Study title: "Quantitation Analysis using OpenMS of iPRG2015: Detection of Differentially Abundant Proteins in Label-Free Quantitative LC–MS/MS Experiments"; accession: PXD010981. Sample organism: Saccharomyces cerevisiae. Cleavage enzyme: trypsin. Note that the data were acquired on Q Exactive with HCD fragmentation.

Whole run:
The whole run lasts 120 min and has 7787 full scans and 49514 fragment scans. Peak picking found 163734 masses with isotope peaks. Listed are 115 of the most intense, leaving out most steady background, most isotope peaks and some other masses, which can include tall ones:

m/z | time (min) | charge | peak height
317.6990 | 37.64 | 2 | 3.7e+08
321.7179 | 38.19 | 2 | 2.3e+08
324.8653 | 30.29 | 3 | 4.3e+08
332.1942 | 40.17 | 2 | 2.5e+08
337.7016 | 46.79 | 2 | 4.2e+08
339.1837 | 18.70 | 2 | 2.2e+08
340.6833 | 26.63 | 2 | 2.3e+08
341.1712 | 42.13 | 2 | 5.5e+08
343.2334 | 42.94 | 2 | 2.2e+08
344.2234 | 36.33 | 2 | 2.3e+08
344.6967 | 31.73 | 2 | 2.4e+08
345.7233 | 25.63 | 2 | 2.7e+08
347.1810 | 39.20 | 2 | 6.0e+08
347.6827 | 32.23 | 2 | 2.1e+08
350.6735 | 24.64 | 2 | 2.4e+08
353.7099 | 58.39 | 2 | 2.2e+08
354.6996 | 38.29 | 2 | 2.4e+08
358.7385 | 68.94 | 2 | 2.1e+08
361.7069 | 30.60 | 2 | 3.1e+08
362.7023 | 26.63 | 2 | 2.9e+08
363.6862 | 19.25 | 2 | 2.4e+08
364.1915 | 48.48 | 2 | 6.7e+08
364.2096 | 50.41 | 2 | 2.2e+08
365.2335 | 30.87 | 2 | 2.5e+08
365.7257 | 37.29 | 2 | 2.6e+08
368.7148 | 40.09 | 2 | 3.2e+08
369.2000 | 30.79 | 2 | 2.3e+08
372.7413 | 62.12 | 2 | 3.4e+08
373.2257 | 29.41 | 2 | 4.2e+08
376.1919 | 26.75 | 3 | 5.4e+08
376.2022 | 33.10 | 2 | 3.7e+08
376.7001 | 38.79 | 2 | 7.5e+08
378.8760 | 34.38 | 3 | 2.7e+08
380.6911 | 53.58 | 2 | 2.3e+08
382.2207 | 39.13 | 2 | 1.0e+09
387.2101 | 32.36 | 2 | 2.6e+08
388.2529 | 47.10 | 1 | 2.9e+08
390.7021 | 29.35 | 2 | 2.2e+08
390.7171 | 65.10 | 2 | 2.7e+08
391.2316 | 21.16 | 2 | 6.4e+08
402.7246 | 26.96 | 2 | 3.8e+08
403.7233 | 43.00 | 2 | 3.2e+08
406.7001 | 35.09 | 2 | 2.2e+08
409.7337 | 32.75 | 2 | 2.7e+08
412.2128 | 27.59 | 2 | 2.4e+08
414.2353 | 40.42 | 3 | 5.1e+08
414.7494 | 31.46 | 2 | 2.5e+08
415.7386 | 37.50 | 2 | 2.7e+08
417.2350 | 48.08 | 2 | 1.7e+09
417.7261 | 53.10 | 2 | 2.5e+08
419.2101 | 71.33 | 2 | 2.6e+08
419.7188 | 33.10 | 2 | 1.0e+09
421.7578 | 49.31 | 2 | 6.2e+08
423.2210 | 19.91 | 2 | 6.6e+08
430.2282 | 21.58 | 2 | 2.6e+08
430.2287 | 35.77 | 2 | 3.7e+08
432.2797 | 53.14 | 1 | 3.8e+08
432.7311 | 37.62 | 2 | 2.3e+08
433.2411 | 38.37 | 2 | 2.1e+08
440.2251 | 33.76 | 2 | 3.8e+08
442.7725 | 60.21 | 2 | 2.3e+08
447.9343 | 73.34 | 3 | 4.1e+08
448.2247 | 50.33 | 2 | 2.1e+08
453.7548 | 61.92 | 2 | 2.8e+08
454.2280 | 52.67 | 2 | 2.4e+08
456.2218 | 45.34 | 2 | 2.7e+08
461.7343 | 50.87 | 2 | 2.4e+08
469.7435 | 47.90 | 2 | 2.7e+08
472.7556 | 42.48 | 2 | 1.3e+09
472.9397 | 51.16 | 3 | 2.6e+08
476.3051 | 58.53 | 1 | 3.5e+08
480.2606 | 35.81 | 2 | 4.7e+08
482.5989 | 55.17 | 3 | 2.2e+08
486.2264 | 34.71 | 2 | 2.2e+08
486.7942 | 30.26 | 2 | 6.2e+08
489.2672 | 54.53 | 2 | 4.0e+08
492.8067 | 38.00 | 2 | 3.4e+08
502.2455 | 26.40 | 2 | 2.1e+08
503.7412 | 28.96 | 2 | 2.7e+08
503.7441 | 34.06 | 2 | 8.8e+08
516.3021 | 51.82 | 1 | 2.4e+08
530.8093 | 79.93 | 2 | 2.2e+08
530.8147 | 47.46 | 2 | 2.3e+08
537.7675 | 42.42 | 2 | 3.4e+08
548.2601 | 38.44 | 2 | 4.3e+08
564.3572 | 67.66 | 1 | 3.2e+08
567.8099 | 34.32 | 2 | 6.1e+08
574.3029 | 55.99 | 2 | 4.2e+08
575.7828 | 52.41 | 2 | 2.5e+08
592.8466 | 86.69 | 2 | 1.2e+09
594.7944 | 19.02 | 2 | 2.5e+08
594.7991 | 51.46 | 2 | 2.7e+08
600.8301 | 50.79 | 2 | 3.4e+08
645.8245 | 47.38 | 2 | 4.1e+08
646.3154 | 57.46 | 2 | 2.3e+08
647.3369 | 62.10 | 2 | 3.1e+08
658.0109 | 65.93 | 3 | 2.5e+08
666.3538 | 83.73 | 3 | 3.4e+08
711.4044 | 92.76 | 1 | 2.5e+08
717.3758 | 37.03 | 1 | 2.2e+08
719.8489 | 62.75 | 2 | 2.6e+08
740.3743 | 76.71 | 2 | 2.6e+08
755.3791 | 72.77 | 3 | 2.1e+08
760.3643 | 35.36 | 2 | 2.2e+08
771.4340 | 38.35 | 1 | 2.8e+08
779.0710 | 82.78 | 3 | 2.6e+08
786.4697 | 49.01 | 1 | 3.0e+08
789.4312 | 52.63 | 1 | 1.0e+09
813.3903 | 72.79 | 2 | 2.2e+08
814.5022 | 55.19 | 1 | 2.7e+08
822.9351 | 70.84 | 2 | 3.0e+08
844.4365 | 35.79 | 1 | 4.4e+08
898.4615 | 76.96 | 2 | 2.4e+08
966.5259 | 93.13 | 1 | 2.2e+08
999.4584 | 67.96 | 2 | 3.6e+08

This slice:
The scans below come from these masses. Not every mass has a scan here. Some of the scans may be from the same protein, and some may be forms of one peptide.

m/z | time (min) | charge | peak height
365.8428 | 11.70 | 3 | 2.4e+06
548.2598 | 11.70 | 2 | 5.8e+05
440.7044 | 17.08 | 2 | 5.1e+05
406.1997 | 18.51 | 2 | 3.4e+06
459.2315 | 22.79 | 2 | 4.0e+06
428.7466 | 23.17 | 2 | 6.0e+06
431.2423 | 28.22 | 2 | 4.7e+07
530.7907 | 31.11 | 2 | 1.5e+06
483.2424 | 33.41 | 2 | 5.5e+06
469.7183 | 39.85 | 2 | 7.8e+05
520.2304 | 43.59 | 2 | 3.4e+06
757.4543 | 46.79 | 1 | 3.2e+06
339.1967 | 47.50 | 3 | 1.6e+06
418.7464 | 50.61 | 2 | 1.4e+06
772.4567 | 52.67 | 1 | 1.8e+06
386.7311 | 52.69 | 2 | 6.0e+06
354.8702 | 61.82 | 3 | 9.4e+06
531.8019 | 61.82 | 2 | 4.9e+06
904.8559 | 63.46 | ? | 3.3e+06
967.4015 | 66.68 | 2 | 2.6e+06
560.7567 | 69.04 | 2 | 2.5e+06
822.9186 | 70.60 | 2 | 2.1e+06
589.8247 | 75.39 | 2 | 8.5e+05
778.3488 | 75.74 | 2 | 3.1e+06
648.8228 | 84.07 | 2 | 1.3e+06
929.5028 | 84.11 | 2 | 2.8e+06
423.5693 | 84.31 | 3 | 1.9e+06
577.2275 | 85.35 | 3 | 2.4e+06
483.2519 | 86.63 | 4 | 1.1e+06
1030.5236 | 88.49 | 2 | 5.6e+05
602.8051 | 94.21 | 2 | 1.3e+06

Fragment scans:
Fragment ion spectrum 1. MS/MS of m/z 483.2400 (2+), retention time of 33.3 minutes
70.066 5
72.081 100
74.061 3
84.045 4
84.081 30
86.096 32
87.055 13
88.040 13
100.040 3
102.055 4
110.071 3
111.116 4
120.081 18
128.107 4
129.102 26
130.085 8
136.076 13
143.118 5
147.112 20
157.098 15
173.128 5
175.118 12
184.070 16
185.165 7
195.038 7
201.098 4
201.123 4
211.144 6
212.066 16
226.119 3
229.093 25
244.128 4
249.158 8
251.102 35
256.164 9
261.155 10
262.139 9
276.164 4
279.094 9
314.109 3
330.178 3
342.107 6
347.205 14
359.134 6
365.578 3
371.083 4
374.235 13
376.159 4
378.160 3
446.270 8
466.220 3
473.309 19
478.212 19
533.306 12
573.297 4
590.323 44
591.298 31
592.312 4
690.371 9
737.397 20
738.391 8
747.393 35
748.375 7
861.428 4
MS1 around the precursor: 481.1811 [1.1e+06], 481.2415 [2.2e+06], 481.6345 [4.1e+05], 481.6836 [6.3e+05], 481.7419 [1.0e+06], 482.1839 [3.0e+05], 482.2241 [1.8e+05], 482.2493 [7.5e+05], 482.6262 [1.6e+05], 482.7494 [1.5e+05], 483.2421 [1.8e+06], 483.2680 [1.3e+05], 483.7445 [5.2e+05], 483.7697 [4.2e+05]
Assignments: 175.118 y(1) +R, 276.164 y(2) +T, 347.205 y(3) +A, 446.270 y(4) +V, 533.306 y(5) +S, 590.323 y(6) +G, 737.397 y(7) +F, 229.093 b(2) +NN, 376.159 b(3) +F, 330.178 y(3)-17, 573.297 y(6)-17, 212.066 b(2)-17, 359.134 b(3)-17, 87.055 a(1), 201.098 a(2), 226.119 int(GSV-18), 244.128 int(GSV), 72.081 immonium V, 74.061 immonium T, 120.081 immonium F
Rank 1: NNFGSVATR
Estimated probability: 90%
From: Chorismate mutase (ARO7, P32178)

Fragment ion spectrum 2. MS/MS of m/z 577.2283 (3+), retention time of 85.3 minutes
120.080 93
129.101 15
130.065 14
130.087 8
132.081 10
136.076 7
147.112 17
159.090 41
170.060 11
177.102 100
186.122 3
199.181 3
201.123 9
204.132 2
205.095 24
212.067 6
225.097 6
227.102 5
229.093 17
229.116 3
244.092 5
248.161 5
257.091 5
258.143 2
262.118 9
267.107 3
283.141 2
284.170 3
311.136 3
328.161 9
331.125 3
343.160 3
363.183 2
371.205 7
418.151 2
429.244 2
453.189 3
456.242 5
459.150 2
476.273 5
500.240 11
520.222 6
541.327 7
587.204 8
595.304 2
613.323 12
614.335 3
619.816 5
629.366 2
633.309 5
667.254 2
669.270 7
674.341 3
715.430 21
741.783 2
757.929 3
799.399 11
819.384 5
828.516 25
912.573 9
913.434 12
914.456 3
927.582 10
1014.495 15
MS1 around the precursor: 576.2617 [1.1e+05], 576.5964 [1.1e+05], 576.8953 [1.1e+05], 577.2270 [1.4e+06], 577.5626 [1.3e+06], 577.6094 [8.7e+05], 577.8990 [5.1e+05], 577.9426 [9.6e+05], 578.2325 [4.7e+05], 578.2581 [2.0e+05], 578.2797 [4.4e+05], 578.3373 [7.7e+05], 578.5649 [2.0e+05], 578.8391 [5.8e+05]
Assignments: no assignments
Rank 1: unassigned

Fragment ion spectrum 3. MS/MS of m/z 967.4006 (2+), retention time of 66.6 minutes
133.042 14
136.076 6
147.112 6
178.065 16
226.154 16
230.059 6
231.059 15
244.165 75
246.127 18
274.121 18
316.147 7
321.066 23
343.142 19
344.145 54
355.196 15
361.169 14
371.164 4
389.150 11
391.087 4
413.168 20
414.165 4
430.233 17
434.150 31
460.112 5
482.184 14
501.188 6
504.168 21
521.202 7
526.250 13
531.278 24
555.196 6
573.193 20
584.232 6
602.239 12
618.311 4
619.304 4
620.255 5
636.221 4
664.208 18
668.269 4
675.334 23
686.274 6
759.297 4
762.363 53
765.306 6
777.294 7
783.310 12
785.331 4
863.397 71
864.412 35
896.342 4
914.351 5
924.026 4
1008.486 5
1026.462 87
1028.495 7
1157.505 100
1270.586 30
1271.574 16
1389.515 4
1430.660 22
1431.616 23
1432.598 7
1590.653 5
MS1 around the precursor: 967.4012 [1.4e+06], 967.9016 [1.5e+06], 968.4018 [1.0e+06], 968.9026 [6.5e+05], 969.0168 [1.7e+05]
Assignments: 147.112 y(1) +K, 244.165 y(2) +P, 430.233 y(4) +GE, 531.278 y(5) +T, 618.311 y(6) +S, 675.334 y(7) +G, 762.363 y(8) +S, 863.397 y(9) +T, 1026.462 y(10) +Y, 1157.505 y(11) +M, 1270.586 y(12) +I, 1590.653 y(14) +C[+57.0215]C[+57.0215], 231.059 b(2) +DD, 344.145 b(3) +L, 504.168 b(4) +C[+57.0215], 664.208 b(5) +C[+57.0215], 777.294 b(6) +I, 226.154 y(2)-18, 355.196 y(3)-18, 316.147 a(3), 246.127 int(LC[+57.0215]-28), 274.121 int(LC[+57.0215]), 321.066 int(C[+57.0215]C[+57.0215]), 389.150 int(DLC[+57.0215]), 434.150 int(LC[+57.0215]C[+57.0215]), 133.042 immonium C(cam), 136.076 immonium Y
Rank 1: DDLC[+57.0215]C[+57.0215]IMYTSGSTGEPK
Estimated probability: 99%
From: Long-chain-fatty-acid--CoA ligase 1 (FAA1, P30624)

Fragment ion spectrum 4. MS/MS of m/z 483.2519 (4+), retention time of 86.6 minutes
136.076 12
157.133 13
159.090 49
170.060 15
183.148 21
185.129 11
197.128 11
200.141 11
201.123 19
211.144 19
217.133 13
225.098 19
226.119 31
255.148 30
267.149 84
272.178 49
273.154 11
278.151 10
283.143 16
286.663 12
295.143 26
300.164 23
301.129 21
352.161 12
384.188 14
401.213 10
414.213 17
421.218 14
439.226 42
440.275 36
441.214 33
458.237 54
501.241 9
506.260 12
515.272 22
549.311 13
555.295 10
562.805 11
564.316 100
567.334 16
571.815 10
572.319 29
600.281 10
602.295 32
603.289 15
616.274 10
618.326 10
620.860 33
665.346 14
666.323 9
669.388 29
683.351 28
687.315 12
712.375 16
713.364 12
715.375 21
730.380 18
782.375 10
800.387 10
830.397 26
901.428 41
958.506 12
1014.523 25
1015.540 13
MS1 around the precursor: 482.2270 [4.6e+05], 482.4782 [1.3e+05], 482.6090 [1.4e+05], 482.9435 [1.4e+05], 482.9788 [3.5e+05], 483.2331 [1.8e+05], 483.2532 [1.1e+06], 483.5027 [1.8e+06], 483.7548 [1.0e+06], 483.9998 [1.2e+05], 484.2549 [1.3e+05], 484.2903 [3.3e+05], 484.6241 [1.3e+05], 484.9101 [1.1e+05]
Assignments: no assignments
Rank 1: unknown

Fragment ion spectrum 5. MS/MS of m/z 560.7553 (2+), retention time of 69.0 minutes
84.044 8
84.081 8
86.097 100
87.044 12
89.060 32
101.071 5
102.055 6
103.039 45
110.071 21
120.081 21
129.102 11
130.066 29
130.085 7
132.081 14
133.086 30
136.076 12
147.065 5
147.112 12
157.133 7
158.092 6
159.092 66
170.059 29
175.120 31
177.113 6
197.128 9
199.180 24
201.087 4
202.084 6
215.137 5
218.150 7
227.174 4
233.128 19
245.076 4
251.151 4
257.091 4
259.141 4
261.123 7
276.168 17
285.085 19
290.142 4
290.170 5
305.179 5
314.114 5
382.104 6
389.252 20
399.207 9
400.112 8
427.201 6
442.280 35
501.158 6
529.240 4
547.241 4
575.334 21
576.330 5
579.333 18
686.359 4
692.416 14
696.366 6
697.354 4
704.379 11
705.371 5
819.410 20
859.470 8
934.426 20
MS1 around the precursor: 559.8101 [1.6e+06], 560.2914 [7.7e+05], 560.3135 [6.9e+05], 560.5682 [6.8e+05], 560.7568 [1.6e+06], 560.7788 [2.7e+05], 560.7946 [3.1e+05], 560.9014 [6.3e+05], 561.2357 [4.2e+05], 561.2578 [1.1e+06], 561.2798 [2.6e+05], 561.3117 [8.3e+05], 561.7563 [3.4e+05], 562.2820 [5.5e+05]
Assignments: 175.120 y(1) +R, 276.168 y(2) +T, 389.252 y(3) +I, 575.334 y(4) +W, 704.379 y(5) +E, 819.410 y(6) +D, 934.426 y(7) +D, 158.092 y(1)-17, 259.141 y(2)-17, 686.359 y(5)-18, 84.044 immonium E-18, 86.097 immonium L/I, 102.055 immonium E, 159.092 immonium W
Rank 1: WDDEWITR
Estimated probability: 99%
From: Uncharacterized GTP-binding protein YGR210C (YGR210C, P42942)

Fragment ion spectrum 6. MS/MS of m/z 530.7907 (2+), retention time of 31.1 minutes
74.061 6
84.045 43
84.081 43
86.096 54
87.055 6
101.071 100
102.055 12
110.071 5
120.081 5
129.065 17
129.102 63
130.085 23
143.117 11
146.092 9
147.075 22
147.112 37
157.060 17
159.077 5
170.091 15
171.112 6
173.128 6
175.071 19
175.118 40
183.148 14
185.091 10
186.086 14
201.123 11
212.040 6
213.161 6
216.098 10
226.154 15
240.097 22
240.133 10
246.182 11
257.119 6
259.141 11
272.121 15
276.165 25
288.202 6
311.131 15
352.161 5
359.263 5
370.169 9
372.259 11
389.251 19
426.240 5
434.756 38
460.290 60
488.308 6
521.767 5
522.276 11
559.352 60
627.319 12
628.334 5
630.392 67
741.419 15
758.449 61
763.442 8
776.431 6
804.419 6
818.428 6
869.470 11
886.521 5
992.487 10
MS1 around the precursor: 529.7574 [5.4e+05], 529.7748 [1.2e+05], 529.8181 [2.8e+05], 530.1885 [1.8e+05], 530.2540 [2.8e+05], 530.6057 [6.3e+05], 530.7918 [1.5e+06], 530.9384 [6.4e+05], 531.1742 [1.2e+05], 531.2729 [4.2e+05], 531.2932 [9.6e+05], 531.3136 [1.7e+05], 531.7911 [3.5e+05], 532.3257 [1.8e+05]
Assignments: 175.118 y(1) +R, 276.165 y(2) +T, 389.251 y(3) +I, 460.290 y(4) +A, 559.352 y(5) +V, 630.392 y(6) +A, 758.449 y(7) +Q, 886.521 y(8) +Q, 175.071 b(2) +SS, 259.141 y(2)-17, 741.419 y(7)-17, 869.470 y(8)-17, 434.756 y(8)-18^2, 157.060 b(2)-18, 147.075 a(2), 522.276 parent-17^2, 143.117 int(AV-28), 171.112 int(AV), 216.098 int(SQ), 74.061 immonium T, 84.045 immonium Q-17, 86.096 immonium L/I, 101.071 immonium Q
Rank 1: SSQQAVAITR
Estimated probability: 99%
From: Pre-mRNA-processing factor 19 (PRP19, P32523)

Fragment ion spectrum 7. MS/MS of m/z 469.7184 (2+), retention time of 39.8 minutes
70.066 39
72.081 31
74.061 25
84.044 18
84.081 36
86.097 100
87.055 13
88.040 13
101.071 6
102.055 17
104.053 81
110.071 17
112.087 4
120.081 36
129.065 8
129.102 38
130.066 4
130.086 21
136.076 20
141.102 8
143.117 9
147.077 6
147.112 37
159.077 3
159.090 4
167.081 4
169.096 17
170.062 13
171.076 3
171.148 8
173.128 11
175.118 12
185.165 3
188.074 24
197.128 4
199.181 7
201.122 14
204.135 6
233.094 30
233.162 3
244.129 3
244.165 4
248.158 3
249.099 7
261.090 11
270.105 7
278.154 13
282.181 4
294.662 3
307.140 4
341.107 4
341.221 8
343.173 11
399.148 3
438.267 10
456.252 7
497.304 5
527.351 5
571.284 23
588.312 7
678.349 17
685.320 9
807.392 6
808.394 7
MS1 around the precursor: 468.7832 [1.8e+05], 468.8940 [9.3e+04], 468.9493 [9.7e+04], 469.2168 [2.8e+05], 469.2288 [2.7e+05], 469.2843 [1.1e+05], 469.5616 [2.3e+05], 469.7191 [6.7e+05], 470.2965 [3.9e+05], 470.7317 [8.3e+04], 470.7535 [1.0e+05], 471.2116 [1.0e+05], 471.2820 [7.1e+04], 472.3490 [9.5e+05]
Assignments: 147.112 y(1) +K, 278.154 y(2) +M, 678.349 y(6), 807.392 y(7) +E, 261.090 b(2) +ME, 129.102 y(1)-18, 130.086 y(1)-17, 233.094 a(2), 74.061 immonium T, 84.044 immonium E-18, 84.081 immonium K-17, 86.097 immonium L/I, 102.055 immonium E, 104.053 immonium M
Rank 1: MEGTEIMK
Estimated probability: 40%
From: Atypical kinase COQ8, mitochondrial (COQ8, P27697), if the peptide is right

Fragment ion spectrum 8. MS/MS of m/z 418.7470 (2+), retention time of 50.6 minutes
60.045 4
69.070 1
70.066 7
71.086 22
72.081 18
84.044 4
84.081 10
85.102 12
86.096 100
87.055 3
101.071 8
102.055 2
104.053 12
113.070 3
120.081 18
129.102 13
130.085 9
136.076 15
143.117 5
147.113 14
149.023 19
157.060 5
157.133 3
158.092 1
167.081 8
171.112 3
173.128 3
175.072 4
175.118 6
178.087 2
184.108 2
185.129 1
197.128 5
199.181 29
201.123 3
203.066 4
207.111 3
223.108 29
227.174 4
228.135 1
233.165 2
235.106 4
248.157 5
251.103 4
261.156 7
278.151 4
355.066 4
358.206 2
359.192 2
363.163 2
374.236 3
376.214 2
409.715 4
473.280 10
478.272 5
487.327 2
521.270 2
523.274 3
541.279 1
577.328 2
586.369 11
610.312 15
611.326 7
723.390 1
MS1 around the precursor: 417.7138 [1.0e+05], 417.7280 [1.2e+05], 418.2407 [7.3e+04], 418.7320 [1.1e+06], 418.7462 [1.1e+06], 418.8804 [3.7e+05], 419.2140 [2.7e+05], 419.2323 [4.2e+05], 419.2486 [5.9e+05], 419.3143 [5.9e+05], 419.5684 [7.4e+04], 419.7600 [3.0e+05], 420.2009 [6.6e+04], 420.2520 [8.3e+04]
Assignments: 147.113 y(1) +K, 248.157 y(2) +T, 376.214 y(3) +Q, 523.274 y(4) +F, 610.312 y(5) +S, 723.390 y(6) +I, 227.174 b(2) +LI, 129.102 y(1)-18, 130.085 y(1)-17, 358.206 y(3)-18, 359.192 y(3)-17, 199.181 a(2), 363.163 int(SFQ), 60.045 immonium S, 84.044 immonium Q-17, 84.081 immonium K-17, 86.096 immonium L/I, 101.071 immonium Q, 120.081 immonium F
Rank 1: LISFQTK
Estimated probability: 95%
From: ER-retained PMA1-suppressing protein 1 (EPS1, P40557)

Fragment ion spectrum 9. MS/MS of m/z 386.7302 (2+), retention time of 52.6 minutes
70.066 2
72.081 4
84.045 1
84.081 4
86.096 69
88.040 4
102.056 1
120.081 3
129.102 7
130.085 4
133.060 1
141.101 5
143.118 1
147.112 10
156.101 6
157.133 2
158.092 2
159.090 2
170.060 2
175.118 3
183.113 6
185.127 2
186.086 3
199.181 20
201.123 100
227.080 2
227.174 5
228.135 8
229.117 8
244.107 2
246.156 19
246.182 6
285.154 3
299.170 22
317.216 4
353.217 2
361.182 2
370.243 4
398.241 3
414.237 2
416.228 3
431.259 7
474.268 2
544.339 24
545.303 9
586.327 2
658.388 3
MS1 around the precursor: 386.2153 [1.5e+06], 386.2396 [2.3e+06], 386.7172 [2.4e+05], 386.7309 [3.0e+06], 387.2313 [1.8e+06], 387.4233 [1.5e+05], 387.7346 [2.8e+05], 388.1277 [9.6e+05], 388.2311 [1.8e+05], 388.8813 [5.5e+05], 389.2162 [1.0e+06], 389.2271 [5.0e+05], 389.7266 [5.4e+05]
Assignments: 147.112 y(1) +K, 246.182 y(2) +V, 317.216 y(3) +A, 431.259 y(4) +N, 544.339 y(5) +L, 229.117 b(2) +DI, 129.102 y(1)-18, 130.085 y(1)-17, 414.237 y(4)-17, 88.040 a(1), 201.123 a(2), 158.092 int(NA-28), 186.086 int(NA), 199.181 int(IL-28), 227.174 int(IL), 228.135 int(LN), 285.154 int(NAV), 299.170 int(LNA), 398.241 int(LNAV), 72.081 immonium V, 84.081 immonium K-17, 86.096 immonium L/I
Rank 1: DILNAVK
Estimated probability: 98%
From: Long-chain-fatty-acid--CoA ligase 1 (FAA1, P30624)

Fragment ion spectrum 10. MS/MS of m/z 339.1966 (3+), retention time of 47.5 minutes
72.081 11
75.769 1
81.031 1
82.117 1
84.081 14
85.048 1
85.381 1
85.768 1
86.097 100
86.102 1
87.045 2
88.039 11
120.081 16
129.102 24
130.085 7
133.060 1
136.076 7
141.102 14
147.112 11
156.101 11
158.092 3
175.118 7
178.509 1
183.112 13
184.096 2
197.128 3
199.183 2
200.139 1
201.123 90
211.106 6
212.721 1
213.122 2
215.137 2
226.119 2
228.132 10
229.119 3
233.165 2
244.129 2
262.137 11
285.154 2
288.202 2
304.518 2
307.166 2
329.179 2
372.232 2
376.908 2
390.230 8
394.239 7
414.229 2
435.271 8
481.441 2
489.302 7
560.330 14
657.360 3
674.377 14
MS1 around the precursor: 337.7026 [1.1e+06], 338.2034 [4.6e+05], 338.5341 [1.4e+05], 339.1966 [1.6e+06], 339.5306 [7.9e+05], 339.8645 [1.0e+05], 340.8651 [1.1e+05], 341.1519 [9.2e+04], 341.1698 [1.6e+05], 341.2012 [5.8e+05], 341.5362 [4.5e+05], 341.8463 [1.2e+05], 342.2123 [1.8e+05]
Against scan 9, the neutral mass is about 243.12 Da heavier. Shared peaks include scan 9's b(2) and y(1). Shifted by that mass: that scan's y(2) to 489.302 (y(4) here), y(3) to 560.330 (y(5) here), y(4) to 674.377 (y(6) here).
Assignments: 147.112 y(1) +K, 262.137 y(2) +D, 390.230 y(3) +K, 489.302 y(4) +V, 560.330 y(5) +A, 674.377 y(6) +N, 394.239 y(7)^2 +L, 229.119 b(2) +DI, 129.102 y(1)-18, 130.085 y(1)-17, 244.129 y(2)-18, 657.360 y(6)-17, 329.179 y(6)-17^2, 211.106 b(2)-18, 88.039 a(1), 201.123 a(2), 200.139 int(LN-28), 228.132 int(LN), 285.154 int(NAV), 414.229 int(AVKD), 72.081 immonium V, 84.081 immonium K-17, 86.097 immonium L/I
Rank 1: DILNAVKDK
Estimated probability: 99%
From: Long-chain-fatty-acid--CoA ligase 1 (FAA1, P30624)

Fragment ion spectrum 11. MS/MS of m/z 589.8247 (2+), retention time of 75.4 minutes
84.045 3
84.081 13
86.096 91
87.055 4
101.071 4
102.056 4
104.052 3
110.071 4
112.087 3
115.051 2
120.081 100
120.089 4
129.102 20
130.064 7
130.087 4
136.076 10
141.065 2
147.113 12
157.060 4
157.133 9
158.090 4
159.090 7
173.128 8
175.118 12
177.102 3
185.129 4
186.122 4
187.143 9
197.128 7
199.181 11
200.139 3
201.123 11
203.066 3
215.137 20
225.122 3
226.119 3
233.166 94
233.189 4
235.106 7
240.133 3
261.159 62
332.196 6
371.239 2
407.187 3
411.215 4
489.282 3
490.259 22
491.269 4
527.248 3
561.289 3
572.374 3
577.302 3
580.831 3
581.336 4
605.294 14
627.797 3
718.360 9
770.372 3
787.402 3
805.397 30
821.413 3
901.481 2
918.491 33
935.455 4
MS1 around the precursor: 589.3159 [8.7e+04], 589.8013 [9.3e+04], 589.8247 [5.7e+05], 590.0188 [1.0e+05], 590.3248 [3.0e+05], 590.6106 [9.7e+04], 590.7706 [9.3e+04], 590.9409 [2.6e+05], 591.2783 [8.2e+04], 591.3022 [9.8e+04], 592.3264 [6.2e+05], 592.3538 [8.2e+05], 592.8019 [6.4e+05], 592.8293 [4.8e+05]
Assignments: no assignments
Rank 1: no confident match

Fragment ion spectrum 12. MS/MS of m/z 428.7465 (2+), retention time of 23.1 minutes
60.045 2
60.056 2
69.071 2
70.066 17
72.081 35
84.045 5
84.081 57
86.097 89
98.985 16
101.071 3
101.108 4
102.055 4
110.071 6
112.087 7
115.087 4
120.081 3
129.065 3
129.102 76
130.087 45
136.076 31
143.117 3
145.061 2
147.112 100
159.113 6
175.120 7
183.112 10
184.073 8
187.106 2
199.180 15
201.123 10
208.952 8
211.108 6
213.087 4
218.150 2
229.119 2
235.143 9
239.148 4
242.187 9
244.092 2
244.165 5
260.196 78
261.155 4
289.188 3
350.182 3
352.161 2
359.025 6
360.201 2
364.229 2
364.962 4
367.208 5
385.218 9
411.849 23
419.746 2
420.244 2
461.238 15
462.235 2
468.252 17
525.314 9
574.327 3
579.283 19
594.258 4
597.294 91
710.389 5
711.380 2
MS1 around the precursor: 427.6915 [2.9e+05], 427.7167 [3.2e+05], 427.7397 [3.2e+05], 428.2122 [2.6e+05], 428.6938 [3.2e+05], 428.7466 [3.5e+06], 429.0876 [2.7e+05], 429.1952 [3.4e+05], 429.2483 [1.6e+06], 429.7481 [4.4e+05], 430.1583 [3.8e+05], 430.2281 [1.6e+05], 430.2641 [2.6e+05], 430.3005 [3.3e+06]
Assignments: 147.112 y(1) +K, 260.196 y(2) +I, 364.229 y(6)^2, 229.119 b(2) +EV, 385.218 b(3) +R, 597.294 b(5) +PD, 710.389 b(6) +I, 129.102 y(1)-18, 130.087 y(1)-17, 242.187 y(2)-18, 211.108 b(2)-18, 367.208 b(3)-18, 579.283 b(5)-18, 102.055 a(1), 201.123 a(2), 419.746 parent-18^2, 213.087 int(PD), 468.252 int(VRPD), 70.066 immonium P, 72.081 immonium V, 84.045 immonium E-18, 84.081 immonium K-17, 86.097 immonium L/I, 101.108 immonium K, 112.087 immonium R-17, 420.244 parent-18^2 isotope
Rank 1: EVRPDIK
Estimated probability: 95%
From: Long-chain-fatty-acid--CoA ligase 1 (FAA1, P30624) (or a close relative)

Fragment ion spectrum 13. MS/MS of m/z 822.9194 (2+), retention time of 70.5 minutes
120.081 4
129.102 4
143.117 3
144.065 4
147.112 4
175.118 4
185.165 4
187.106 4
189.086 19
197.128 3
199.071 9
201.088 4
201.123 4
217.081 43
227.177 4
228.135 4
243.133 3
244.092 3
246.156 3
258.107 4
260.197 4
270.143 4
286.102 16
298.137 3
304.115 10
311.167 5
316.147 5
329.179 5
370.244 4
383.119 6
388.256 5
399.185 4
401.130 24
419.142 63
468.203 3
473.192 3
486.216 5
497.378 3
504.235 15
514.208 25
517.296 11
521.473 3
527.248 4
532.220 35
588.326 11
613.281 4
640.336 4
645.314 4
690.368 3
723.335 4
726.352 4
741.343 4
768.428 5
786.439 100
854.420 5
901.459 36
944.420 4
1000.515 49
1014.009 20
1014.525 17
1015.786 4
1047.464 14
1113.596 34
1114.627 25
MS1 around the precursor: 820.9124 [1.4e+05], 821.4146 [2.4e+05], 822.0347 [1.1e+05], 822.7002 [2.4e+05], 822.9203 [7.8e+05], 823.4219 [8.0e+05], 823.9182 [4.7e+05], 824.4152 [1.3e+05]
Assignments: 147.112 y(1) +K, 260.197 y(2) +L, 388.256 y(3) +Q, 517.296 y(4) +E, 588.326 y(5) +A, 786.439 y(7) +PT, 901.459 y(8) +D, 1000.515 y(9) +V, 1113.596 y(10) +I, 217.081 b(2) +DT, 304.115 b(3) +S, 419.142 b(4) +D, 532.220 b(5) +I, 645.314 b(6) +I, 129.102 y(1)-18, 370.244 y(3)-18, 768.428 y(7)-18, 199.071 b(2)-18, 286.102 b(3)-18, 401.130 b(4)-18, 514.208 b(5)-18, 726.352 b(7)-18, 189.086 a(2), 201.088 int(AE), 227.177 int(II), 258.107 int(EQ), 270.143 int(PTA), 298.137 int(SDI-18), 316.147 int(SDI), 399.185 int(PTAE), 527.248 int(PTAEQ)
Rank 1: DTSDIIVDPTAEQLK
Estimated probability: 99%
From: Exosome complex component RRP46 (RRP46, P53256)

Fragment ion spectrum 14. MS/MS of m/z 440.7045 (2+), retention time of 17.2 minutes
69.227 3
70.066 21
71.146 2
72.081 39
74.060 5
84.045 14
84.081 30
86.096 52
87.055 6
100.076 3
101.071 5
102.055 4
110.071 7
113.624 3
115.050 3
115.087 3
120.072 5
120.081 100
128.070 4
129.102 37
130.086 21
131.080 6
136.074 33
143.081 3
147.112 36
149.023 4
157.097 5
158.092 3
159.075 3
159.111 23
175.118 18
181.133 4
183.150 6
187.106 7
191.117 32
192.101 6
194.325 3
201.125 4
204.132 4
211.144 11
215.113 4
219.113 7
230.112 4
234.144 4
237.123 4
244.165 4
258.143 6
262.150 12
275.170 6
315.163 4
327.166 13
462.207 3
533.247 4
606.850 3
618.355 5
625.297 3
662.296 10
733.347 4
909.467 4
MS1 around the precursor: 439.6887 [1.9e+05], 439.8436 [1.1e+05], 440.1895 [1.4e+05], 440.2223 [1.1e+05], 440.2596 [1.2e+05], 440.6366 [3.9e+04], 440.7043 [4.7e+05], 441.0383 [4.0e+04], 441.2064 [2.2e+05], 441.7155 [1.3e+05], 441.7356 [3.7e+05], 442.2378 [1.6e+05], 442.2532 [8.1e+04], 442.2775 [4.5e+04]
Assignments: 147.112 y(1) +K, 275.170 y(2) +Q, 533.247 y(4) +EE, 662.296 y(5) +E, 733.347 y(6) +A, 219.113 b(2) +FA, 129.102 y(1)-18, 130.086 y(1)-17, 258.143 y(2)-17, 191.117 a(2), 84.045 immonium E-18, 84.081 immonium K-17, 101.071 immonium Q, 102.055 immonium E, 120.081 immonium F
Rank 1: FAEEEQK
Estimated probability: 95%
From: Tricalbin-1 (TCB1, Q12466)

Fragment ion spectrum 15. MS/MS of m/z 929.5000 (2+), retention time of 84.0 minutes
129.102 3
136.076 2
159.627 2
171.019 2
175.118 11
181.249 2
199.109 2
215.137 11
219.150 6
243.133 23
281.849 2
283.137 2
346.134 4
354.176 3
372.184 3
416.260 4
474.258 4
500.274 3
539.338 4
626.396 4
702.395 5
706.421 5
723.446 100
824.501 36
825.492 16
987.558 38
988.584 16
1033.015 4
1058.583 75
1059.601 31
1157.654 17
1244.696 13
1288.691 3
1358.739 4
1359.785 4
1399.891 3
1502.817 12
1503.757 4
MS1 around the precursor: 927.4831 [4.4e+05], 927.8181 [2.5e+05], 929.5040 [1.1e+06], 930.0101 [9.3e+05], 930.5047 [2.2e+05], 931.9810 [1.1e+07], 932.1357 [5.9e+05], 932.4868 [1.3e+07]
Assignments: 175.118 y(1) +R, 416.260 y(4) +GAI, 626.396 y(6) +PI, 723.446 y(7) +P, 824.501 y(8) +T, 987.558 y(9) +Y, 1058.583 y(10) +A, 1157.654 y(11) +V, 1244.696 y(12) +S, 1358.739 y(13) +N, 243.133 b(2) +LE, 500.274 b(5) +IGS, 706.421 y(7)-17, 215.137 a(2), 199.109 int(TP), 346.134 int(GSNS), 372.184 int(IGSN), 136.076 immonium Y
Rank 1: LEIGSNSVAYTPPIGAIR
Estimated probability: 90%
From: Tricalbin-1 (TCB1, Q12466)

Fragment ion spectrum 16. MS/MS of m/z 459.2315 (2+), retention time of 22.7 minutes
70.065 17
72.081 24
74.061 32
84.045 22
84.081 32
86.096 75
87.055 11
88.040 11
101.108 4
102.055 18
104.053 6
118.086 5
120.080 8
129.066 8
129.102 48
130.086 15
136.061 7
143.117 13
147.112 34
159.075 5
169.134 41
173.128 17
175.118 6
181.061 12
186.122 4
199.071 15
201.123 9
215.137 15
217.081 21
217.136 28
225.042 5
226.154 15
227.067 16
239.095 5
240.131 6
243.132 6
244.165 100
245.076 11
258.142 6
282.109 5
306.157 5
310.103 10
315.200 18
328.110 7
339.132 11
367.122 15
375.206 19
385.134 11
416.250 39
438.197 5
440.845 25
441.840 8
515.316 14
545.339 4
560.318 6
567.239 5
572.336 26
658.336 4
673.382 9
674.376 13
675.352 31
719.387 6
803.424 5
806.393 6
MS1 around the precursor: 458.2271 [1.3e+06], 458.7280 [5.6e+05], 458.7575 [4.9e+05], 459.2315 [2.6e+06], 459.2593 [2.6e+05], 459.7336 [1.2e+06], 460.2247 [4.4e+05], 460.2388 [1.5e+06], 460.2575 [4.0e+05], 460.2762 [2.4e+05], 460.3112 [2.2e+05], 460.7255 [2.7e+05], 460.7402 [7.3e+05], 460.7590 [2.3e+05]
Assignments: 147.112 y(1) +K, 244.165 y(2) +P, 315.200 y(3) +A, 416.250 y(4) +T, 515.316 y(5) +V, 572.336 y(6) +G, 673.382 y(7) +T, 245.076 b(2) +ED, 129.102 y(1)-18, 130.086 y(1)-17, 226.154 y(2)-18, 227.067 b(2)-18, 328.110 b(3)-18, 385.134 b(4)-18, 102.055 a(1), 217.081 a(2), 240.131 int(TGV-18), 258.142 int(TGV), 70.065 immonium P, 72.081 immonium V, 74.061 immonium T, 84.045 immonium E-18, 84.081 immonium K-17, 88.040 immonium D, 101.108 immonium K
Rank 1: EDTGVTAPK
Estimated probability: 99%
From: Tricalbin-1 (TCB1, Q12466)

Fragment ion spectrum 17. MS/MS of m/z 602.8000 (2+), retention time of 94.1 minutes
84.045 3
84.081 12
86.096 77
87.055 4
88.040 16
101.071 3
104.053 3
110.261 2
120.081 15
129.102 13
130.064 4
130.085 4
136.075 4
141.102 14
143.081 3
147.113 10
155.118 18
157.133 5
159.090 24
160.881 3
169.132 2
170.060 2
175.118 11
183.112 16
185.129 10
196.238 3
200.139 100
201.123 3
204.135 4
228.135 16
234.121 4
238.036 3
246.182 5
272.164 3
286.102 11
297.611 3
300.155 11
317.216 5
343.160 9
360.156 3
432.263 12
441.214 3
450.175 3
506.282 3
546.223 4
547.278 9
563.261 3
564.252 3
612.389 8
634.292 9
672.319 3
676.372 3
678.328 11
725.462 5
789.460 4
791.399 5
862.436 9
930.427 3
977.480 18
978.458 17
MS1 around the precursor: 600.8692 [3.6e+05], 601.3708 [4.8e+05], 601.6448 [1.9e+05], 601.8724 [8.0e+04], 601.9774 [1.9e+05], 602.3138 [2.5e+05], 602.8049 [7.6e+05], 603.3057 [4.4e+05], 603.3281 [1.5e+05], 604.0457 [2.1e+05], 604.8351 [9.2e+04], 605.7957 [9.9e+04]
Assignments: 147.113 y(1) +K, 246.182 y(2) +V, 432.263 y(3) +W, 547.278 y(4) +D, 678.328 y(5) +M, 791.399 y(6) +I, 862.436 y(7) +A, 977.480 y(8) +D, 228.135 b(2) +NI, 343.160 b(3) +D, 129.102 y(1)-18, 130.085 y(1)-17, 87.055 a(1), 200.139 a(2), 157.133 int(AI-28), 185.129 int(AI), 300.155 int(IDA), 360.156 int(IMD), 84.081 immonium K-17, 86.096 immonium L/I, 88.040 immonium D, 104.053 immonium M, 159.090 immonium W
Rank 1: NIDAIMDWVK
Estimated probability: 90%
From: ER-retained PMA1-suppressing protein 1 (EPS1, P40557)

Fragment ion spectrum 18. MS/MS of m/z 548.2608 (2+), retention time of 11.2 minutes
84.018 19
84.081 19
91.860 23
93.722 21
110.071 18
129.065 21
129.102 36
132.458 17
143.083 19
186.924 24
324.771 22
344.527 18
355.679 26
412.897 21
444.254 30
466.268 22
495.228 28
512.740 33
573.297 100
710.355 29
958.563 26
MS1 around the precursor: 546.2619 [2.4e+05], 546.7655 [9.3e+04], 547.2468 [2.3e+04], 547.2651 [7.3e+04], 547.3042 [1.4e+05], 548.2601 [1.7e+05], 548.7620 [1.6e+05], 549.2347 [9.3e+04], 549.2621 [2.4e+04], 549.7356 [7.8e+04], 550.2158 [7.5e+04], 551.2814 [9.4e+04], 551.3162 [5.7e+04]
Assignments: 444.254 y(4), 573.297 y(5) +E, 710.355 y(6) +H, 355.679 y(6)^2, 512.740 y(9)^2 +ANE, 143.083 b(2) +AA, 110.071 immonium H
Rank 1: AANEHETAPR
Estimated probability: 99%
From: Long-chain-fatty-acid--CoA ligase 1 (FAA1, P30624) (or a close relative)

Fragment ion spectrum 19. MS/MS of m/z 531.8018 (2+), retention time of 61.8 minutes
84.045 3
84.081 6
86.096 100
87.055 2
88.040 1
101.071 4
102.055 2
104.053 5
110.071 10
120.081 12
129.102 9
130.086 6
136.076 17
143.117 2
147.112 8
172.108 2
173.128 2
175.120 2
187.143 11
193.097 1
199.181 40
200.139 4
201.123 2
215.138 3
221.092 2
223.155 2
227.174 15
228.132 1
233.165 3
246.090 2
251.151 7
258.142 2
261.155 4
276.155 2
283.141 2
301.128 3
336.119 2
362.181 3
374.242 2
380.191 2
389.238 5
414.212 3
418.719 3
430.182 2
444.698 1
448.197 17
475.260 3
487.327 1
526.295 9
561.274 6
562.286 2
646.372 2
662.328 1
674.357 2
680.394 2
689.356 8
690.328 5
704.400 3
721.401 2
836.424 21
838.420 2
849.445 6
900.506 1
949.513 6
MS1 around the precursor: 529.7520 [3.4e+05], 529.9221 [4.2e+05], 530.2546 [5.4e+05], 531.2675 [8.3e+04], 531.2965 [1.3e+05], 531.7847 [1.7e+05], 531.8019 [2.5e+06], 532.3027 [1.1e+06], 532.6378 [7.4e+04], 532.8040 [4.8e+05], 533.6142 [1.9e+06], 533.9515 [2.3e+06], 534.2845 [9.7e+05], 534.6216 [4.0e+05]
Assignments: 147.112 y(1) +K, 276.155 y(2) +E, 389.238 y(3) +L, 526.295 y(4) +H, 689.356 y(5) +Y, 836.424 y(6) +F, 418.719 y(6)^2, 949.513 y(7) +L, 475.260 y(7)^2, 227.174 b(2) +IL, 374.242 b(3) +F, 674.357 b(5) +YH, 129.102 y(1)-18, 130.086 y(1)-17, 258.142 y(2)-18, 199.181 a(2), 646.372 a(5), 223.155 int(HL-28), 251.151 int(HL), 301.128 int(YH), 362.181 int(HLE-18), 380.191 int(HLE), 414.212 int(YHL), 448.197 int(FYH), 84.045 immonium E-18, 84.081 immonium K-17, 86.096 immonium L/I, 102.055 immonium E, 110.071 immonium H, 120.081 immonium F, 136.076 immonium Y
Rank 1: ILFYHLEK
Estimated probability: 99%
From: Protein transport protein SEC31 (SEC31, P38968)

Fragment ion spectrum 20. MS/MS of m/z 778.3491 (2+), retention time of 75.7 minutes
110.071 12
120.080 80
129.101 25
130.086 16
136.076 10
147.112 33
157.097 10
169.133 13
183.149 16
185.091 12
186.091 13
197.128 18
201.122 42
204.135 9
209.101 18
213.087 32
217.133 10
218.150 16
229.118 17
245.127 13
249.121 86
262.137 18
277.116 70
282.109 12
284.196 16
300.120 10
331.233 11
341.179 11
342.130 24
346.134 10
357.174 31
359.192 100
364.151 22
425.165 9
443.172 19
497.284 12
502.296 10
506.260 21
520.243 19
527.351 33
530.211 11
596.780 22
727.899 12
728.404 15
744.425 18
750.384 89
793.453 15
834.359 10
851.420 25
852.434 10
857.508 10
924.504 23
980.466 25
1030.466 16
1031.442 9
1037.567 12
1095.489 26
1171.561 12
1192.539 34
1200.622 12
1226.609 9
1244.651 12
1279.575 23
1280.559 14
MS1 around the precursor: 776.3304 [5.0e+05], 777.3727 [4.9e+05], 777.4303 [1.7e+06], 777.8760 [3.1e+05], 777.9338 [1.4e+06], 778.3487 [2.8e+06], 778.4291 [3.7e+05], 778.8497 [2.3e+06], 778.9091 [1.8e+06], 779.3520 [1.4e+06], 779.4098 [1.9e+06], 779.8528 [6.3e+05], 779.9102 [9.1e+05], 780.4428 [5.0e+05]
Assignments: 147.112 y(1) +K, 262.137 y(2) +D, 359.192 y(3) +P, 506.260 y(4) +F, 750.384 y(6) +PF, 851.420 y(7) +T, 980.466 y(8) +E, 1095.489 y(9) +D, 1192.539 y(10) +P, 596.780 y(10)^2, 1279.575 y(11) +S, 277.116 b(2) +FE, 364.151 b(3) +S, 129.101 y(1)-18, 130.086 y(1)-17, 341.179 y(3)-18, 346.134 b(3)-18, 249.121 a(2), 157.097 int(SP-28), 185.091 int(SP), 213.087 int(PD), 217.133 int(PF-28), 245.127 int(PF), 342.130 int(PDE), 443.172 int(PDET), 120.080 immonium F
Rank 1: FESPDETPFFPDK
Estimated probability: 99%
From: Chorismate mutase (ARO7, P32178)

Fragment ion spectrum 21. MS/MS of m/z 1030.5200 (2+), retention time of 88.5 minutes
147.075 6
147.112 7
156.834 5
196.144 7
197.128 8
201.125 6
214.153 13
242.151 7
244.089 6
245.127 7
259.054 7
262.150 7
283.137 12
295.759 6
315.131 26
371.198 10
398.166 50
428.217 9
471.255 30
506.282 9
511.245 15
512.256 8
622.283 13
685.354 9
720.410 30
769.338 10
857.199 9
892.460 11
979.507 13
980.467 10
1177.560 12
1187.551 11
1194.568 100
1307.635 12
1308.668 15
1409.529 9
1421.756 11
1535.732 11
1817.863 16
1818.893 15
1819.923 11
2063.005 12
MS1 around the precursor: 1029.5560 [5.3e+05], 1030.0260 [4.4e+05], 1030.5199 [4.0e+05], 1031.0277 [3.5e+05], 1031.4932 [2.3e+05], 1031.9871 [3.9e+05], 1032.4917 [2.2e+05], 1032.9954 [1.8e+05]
Assignments: 262.150 y(2) +SR, 506.282 y(4) +IM, 720.410 y(6) +LT, 892.460 y(8) +GD, 979.507 y(9) +S, 1308.668 y(12) +ITN[+0.9840], 1421.756 y(13) +L, 1818.893 y(17), 242.151 b(2) +QL, 245.127 y(2)-17, 1177.560 y(11)-18, 622.283 b(6)-17, 214.153 a(2), 398.166 int(PAND)
Rank 1: QLPANDLITN[+0.9840]SGDLTIMSR
Estimated probability: 15%
Competing matches: QLPAN[+0.9840]DLITNSGDLTIMSR, 15%
The doubt is over which residue is modified.
From: Tricalbin-1 (TCB1, Q12466), if the peptide is right

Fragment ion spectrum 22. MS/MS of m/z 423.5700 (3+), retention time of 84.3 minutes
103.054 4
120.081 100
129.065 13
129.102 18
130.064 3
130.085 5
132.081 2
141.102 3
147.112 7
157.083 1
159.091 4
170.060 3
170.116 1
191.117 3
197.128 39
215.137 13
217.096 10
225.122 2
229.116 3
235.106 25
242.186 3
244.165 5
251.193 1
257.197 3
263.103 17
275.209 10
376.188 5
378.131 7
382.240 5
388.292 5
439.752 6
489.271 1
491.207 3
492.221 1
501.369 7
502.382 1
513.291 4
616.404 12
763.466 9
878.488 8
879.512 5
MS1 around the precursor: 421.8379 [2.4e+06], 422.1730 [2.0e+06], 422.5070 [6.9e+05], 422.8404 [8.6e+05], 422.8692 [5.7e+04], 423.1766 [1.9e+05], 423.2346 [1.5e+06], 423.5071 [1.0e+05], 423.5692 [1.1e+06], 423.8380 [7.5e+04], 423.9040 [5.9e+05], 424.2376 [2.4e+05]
Assignments: no assignments
Rank 1: no peptide assigned

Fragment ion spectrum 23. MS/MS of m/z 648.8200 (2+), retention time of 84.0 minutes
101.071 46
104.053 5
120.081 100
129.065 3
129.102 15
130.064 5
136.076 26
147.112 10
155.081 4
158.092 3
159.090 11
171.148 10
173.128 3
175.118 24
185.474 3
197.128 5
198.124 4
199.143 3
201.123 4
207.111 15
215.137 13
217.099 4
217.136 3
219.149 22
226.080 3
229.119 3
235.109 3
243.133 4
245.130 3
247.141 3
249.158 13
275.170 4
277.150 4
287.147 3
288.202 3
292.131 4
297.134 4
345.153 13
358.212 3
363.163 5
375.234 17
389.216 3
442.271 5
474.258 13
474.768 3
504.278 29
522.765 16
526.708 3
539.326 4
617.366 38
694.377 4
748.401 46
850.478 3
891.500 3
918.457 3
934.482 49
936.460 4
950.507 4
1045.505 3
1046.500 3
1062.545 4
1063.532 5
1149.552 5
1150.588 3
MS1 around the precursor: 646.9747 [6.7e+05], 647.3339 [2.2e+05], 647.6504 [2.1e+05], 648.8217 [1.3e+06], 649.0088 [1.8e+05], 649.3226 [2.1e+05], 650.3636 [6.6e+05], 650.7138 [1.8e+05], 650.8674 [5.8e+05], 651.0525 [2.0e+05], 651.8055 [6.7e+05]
Assignments: 175.118 y(1) +R, 288.202 y(2) +L, 375.234 y(3) +S, 504.278 y(4) +E, 617.366 y(5) +I, 748.401 y(6) +M, 934.482 y(7) +W, 1062.545 y(8) +Q, 1149.552 y(9) +S, 235.109 b(2) +FS, 363.163 b(3) +Q, 158.092 y(1)-17, 358.212 y(3)-17, 1045.505 y(8)-17, 522.765 y(8)-18^2, 217.099 b(2)-18, 345.153 b(3)-18, 207.111 a(2), 173.128 int(SL-28), 201.123 int(SL), 215.137 int(IE-28), 217.136 int(MI-28), 243.133 int(IE), 245.130 int(MI), 101.071 immonium Q, 104.053 immonium M, 120.081 immonium F, 159.090 immonium W, 1046.500 y(8)-17 isotope
Rank 1: FSQWMIESLR
Estimated probability: 99%
From: SWI5-dependent HO expression protein 2 (SHE2, P36068)

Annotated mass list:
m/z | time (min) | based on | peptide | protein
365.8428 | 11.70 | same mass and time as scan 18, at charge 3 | AANEHETAPR | FAA1 (or a close relative)
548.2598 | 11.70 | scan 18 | AANEHETAPR | FAA1 (or a close relative)
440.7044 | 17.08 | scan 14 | FAEEEQK | TCB1
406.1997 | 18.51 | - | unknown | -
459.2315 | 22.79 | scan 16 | EDTGVTAPK | TCB1
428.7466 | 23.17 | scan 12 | EVRPDIK | FAA1 (or a close relative)
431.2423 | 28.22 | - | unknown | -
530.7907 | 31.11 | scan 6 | SSQQAVAITR | PRP19
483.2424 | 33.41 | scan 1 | NNFGSVATR | ARO7
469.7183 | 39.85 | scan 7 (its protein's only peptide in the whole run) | MEGTEIMK (only a guess) | COQ8, if the peptide is right (rests on one peptide)
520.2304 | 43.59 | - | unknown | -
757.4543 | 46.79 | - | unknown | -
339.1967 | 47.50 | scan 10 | DILNAVKDK | FAA1
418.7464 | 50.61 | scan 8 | LISFQTK | EPS1
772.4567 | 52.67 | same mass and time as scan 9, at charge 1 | DILNAVK | FAA1
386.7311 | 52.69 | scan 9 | DILNAVK | FAA1
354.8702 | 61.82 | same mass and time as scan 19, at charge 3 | ILFYHLEK | SEC31
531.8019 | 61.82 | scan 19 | ILFYHLEK | SEC31
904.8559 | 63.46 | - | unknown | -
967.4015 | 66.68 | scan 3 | DDLC[+57.0215]C[+57.0215]IMYTSGSTGEPK | FAA1
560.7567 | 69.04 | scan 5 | WDDEWITR | YGR210C
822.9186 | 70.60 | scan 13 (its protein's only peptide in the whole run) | DTSDIIVDPTAEQLK | RRP46 (rests on one peptide)
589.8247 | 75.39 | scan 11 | unknown | -
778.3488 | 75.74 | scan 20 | FESPDETPFFPDK | ARO7
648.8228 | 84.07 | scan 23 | FSQWMIESLR | SHE2
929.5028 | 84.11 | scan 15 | LEIGSNSVAYTPPIGAIR | TCB1
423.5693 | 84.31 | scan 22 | unknown | -
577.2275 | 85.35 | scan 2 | unknown | -
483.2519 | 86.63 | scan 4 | unknown | -
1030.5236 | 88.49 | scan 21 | QLPANDLITN[+0.9840]SGDLTIMSR (only a guess) | TCB1, if the peptide is right
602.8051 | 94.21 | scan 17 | NIDAIMDWVK | EPS1

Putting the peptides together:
- Scans 1 and 20: 2 peptides of Chorismate mutase (ARO7, P32178). These scans cover residues 77-89 and 138-146 of its 256 residues.
- Scans 3, 9, 10, 12 and 18: 5 peptides of Long-chain-fatty-acid--CoA ligase 1 (FAA1, P30624). These scans cover residues 12-21, 230-236, 262-278 and 684-692 of its 700 residues. 2 of the peptides could also come from a close relative.
- Scans 8 and 17: 2 peptides of ER-retained PMA1-suppressing protein 1 (EPS1, P40557). These scans cover residues 433-442 and 460-466 of its 701 residues.
- Scans 14, 15 and 16: 3 peptides of Tricalbin-1 (TCB1, Q12466). These scans cover residues 4-12, 541-547 and 644-661 of its 1186 residues. Scan 21 may belong here too.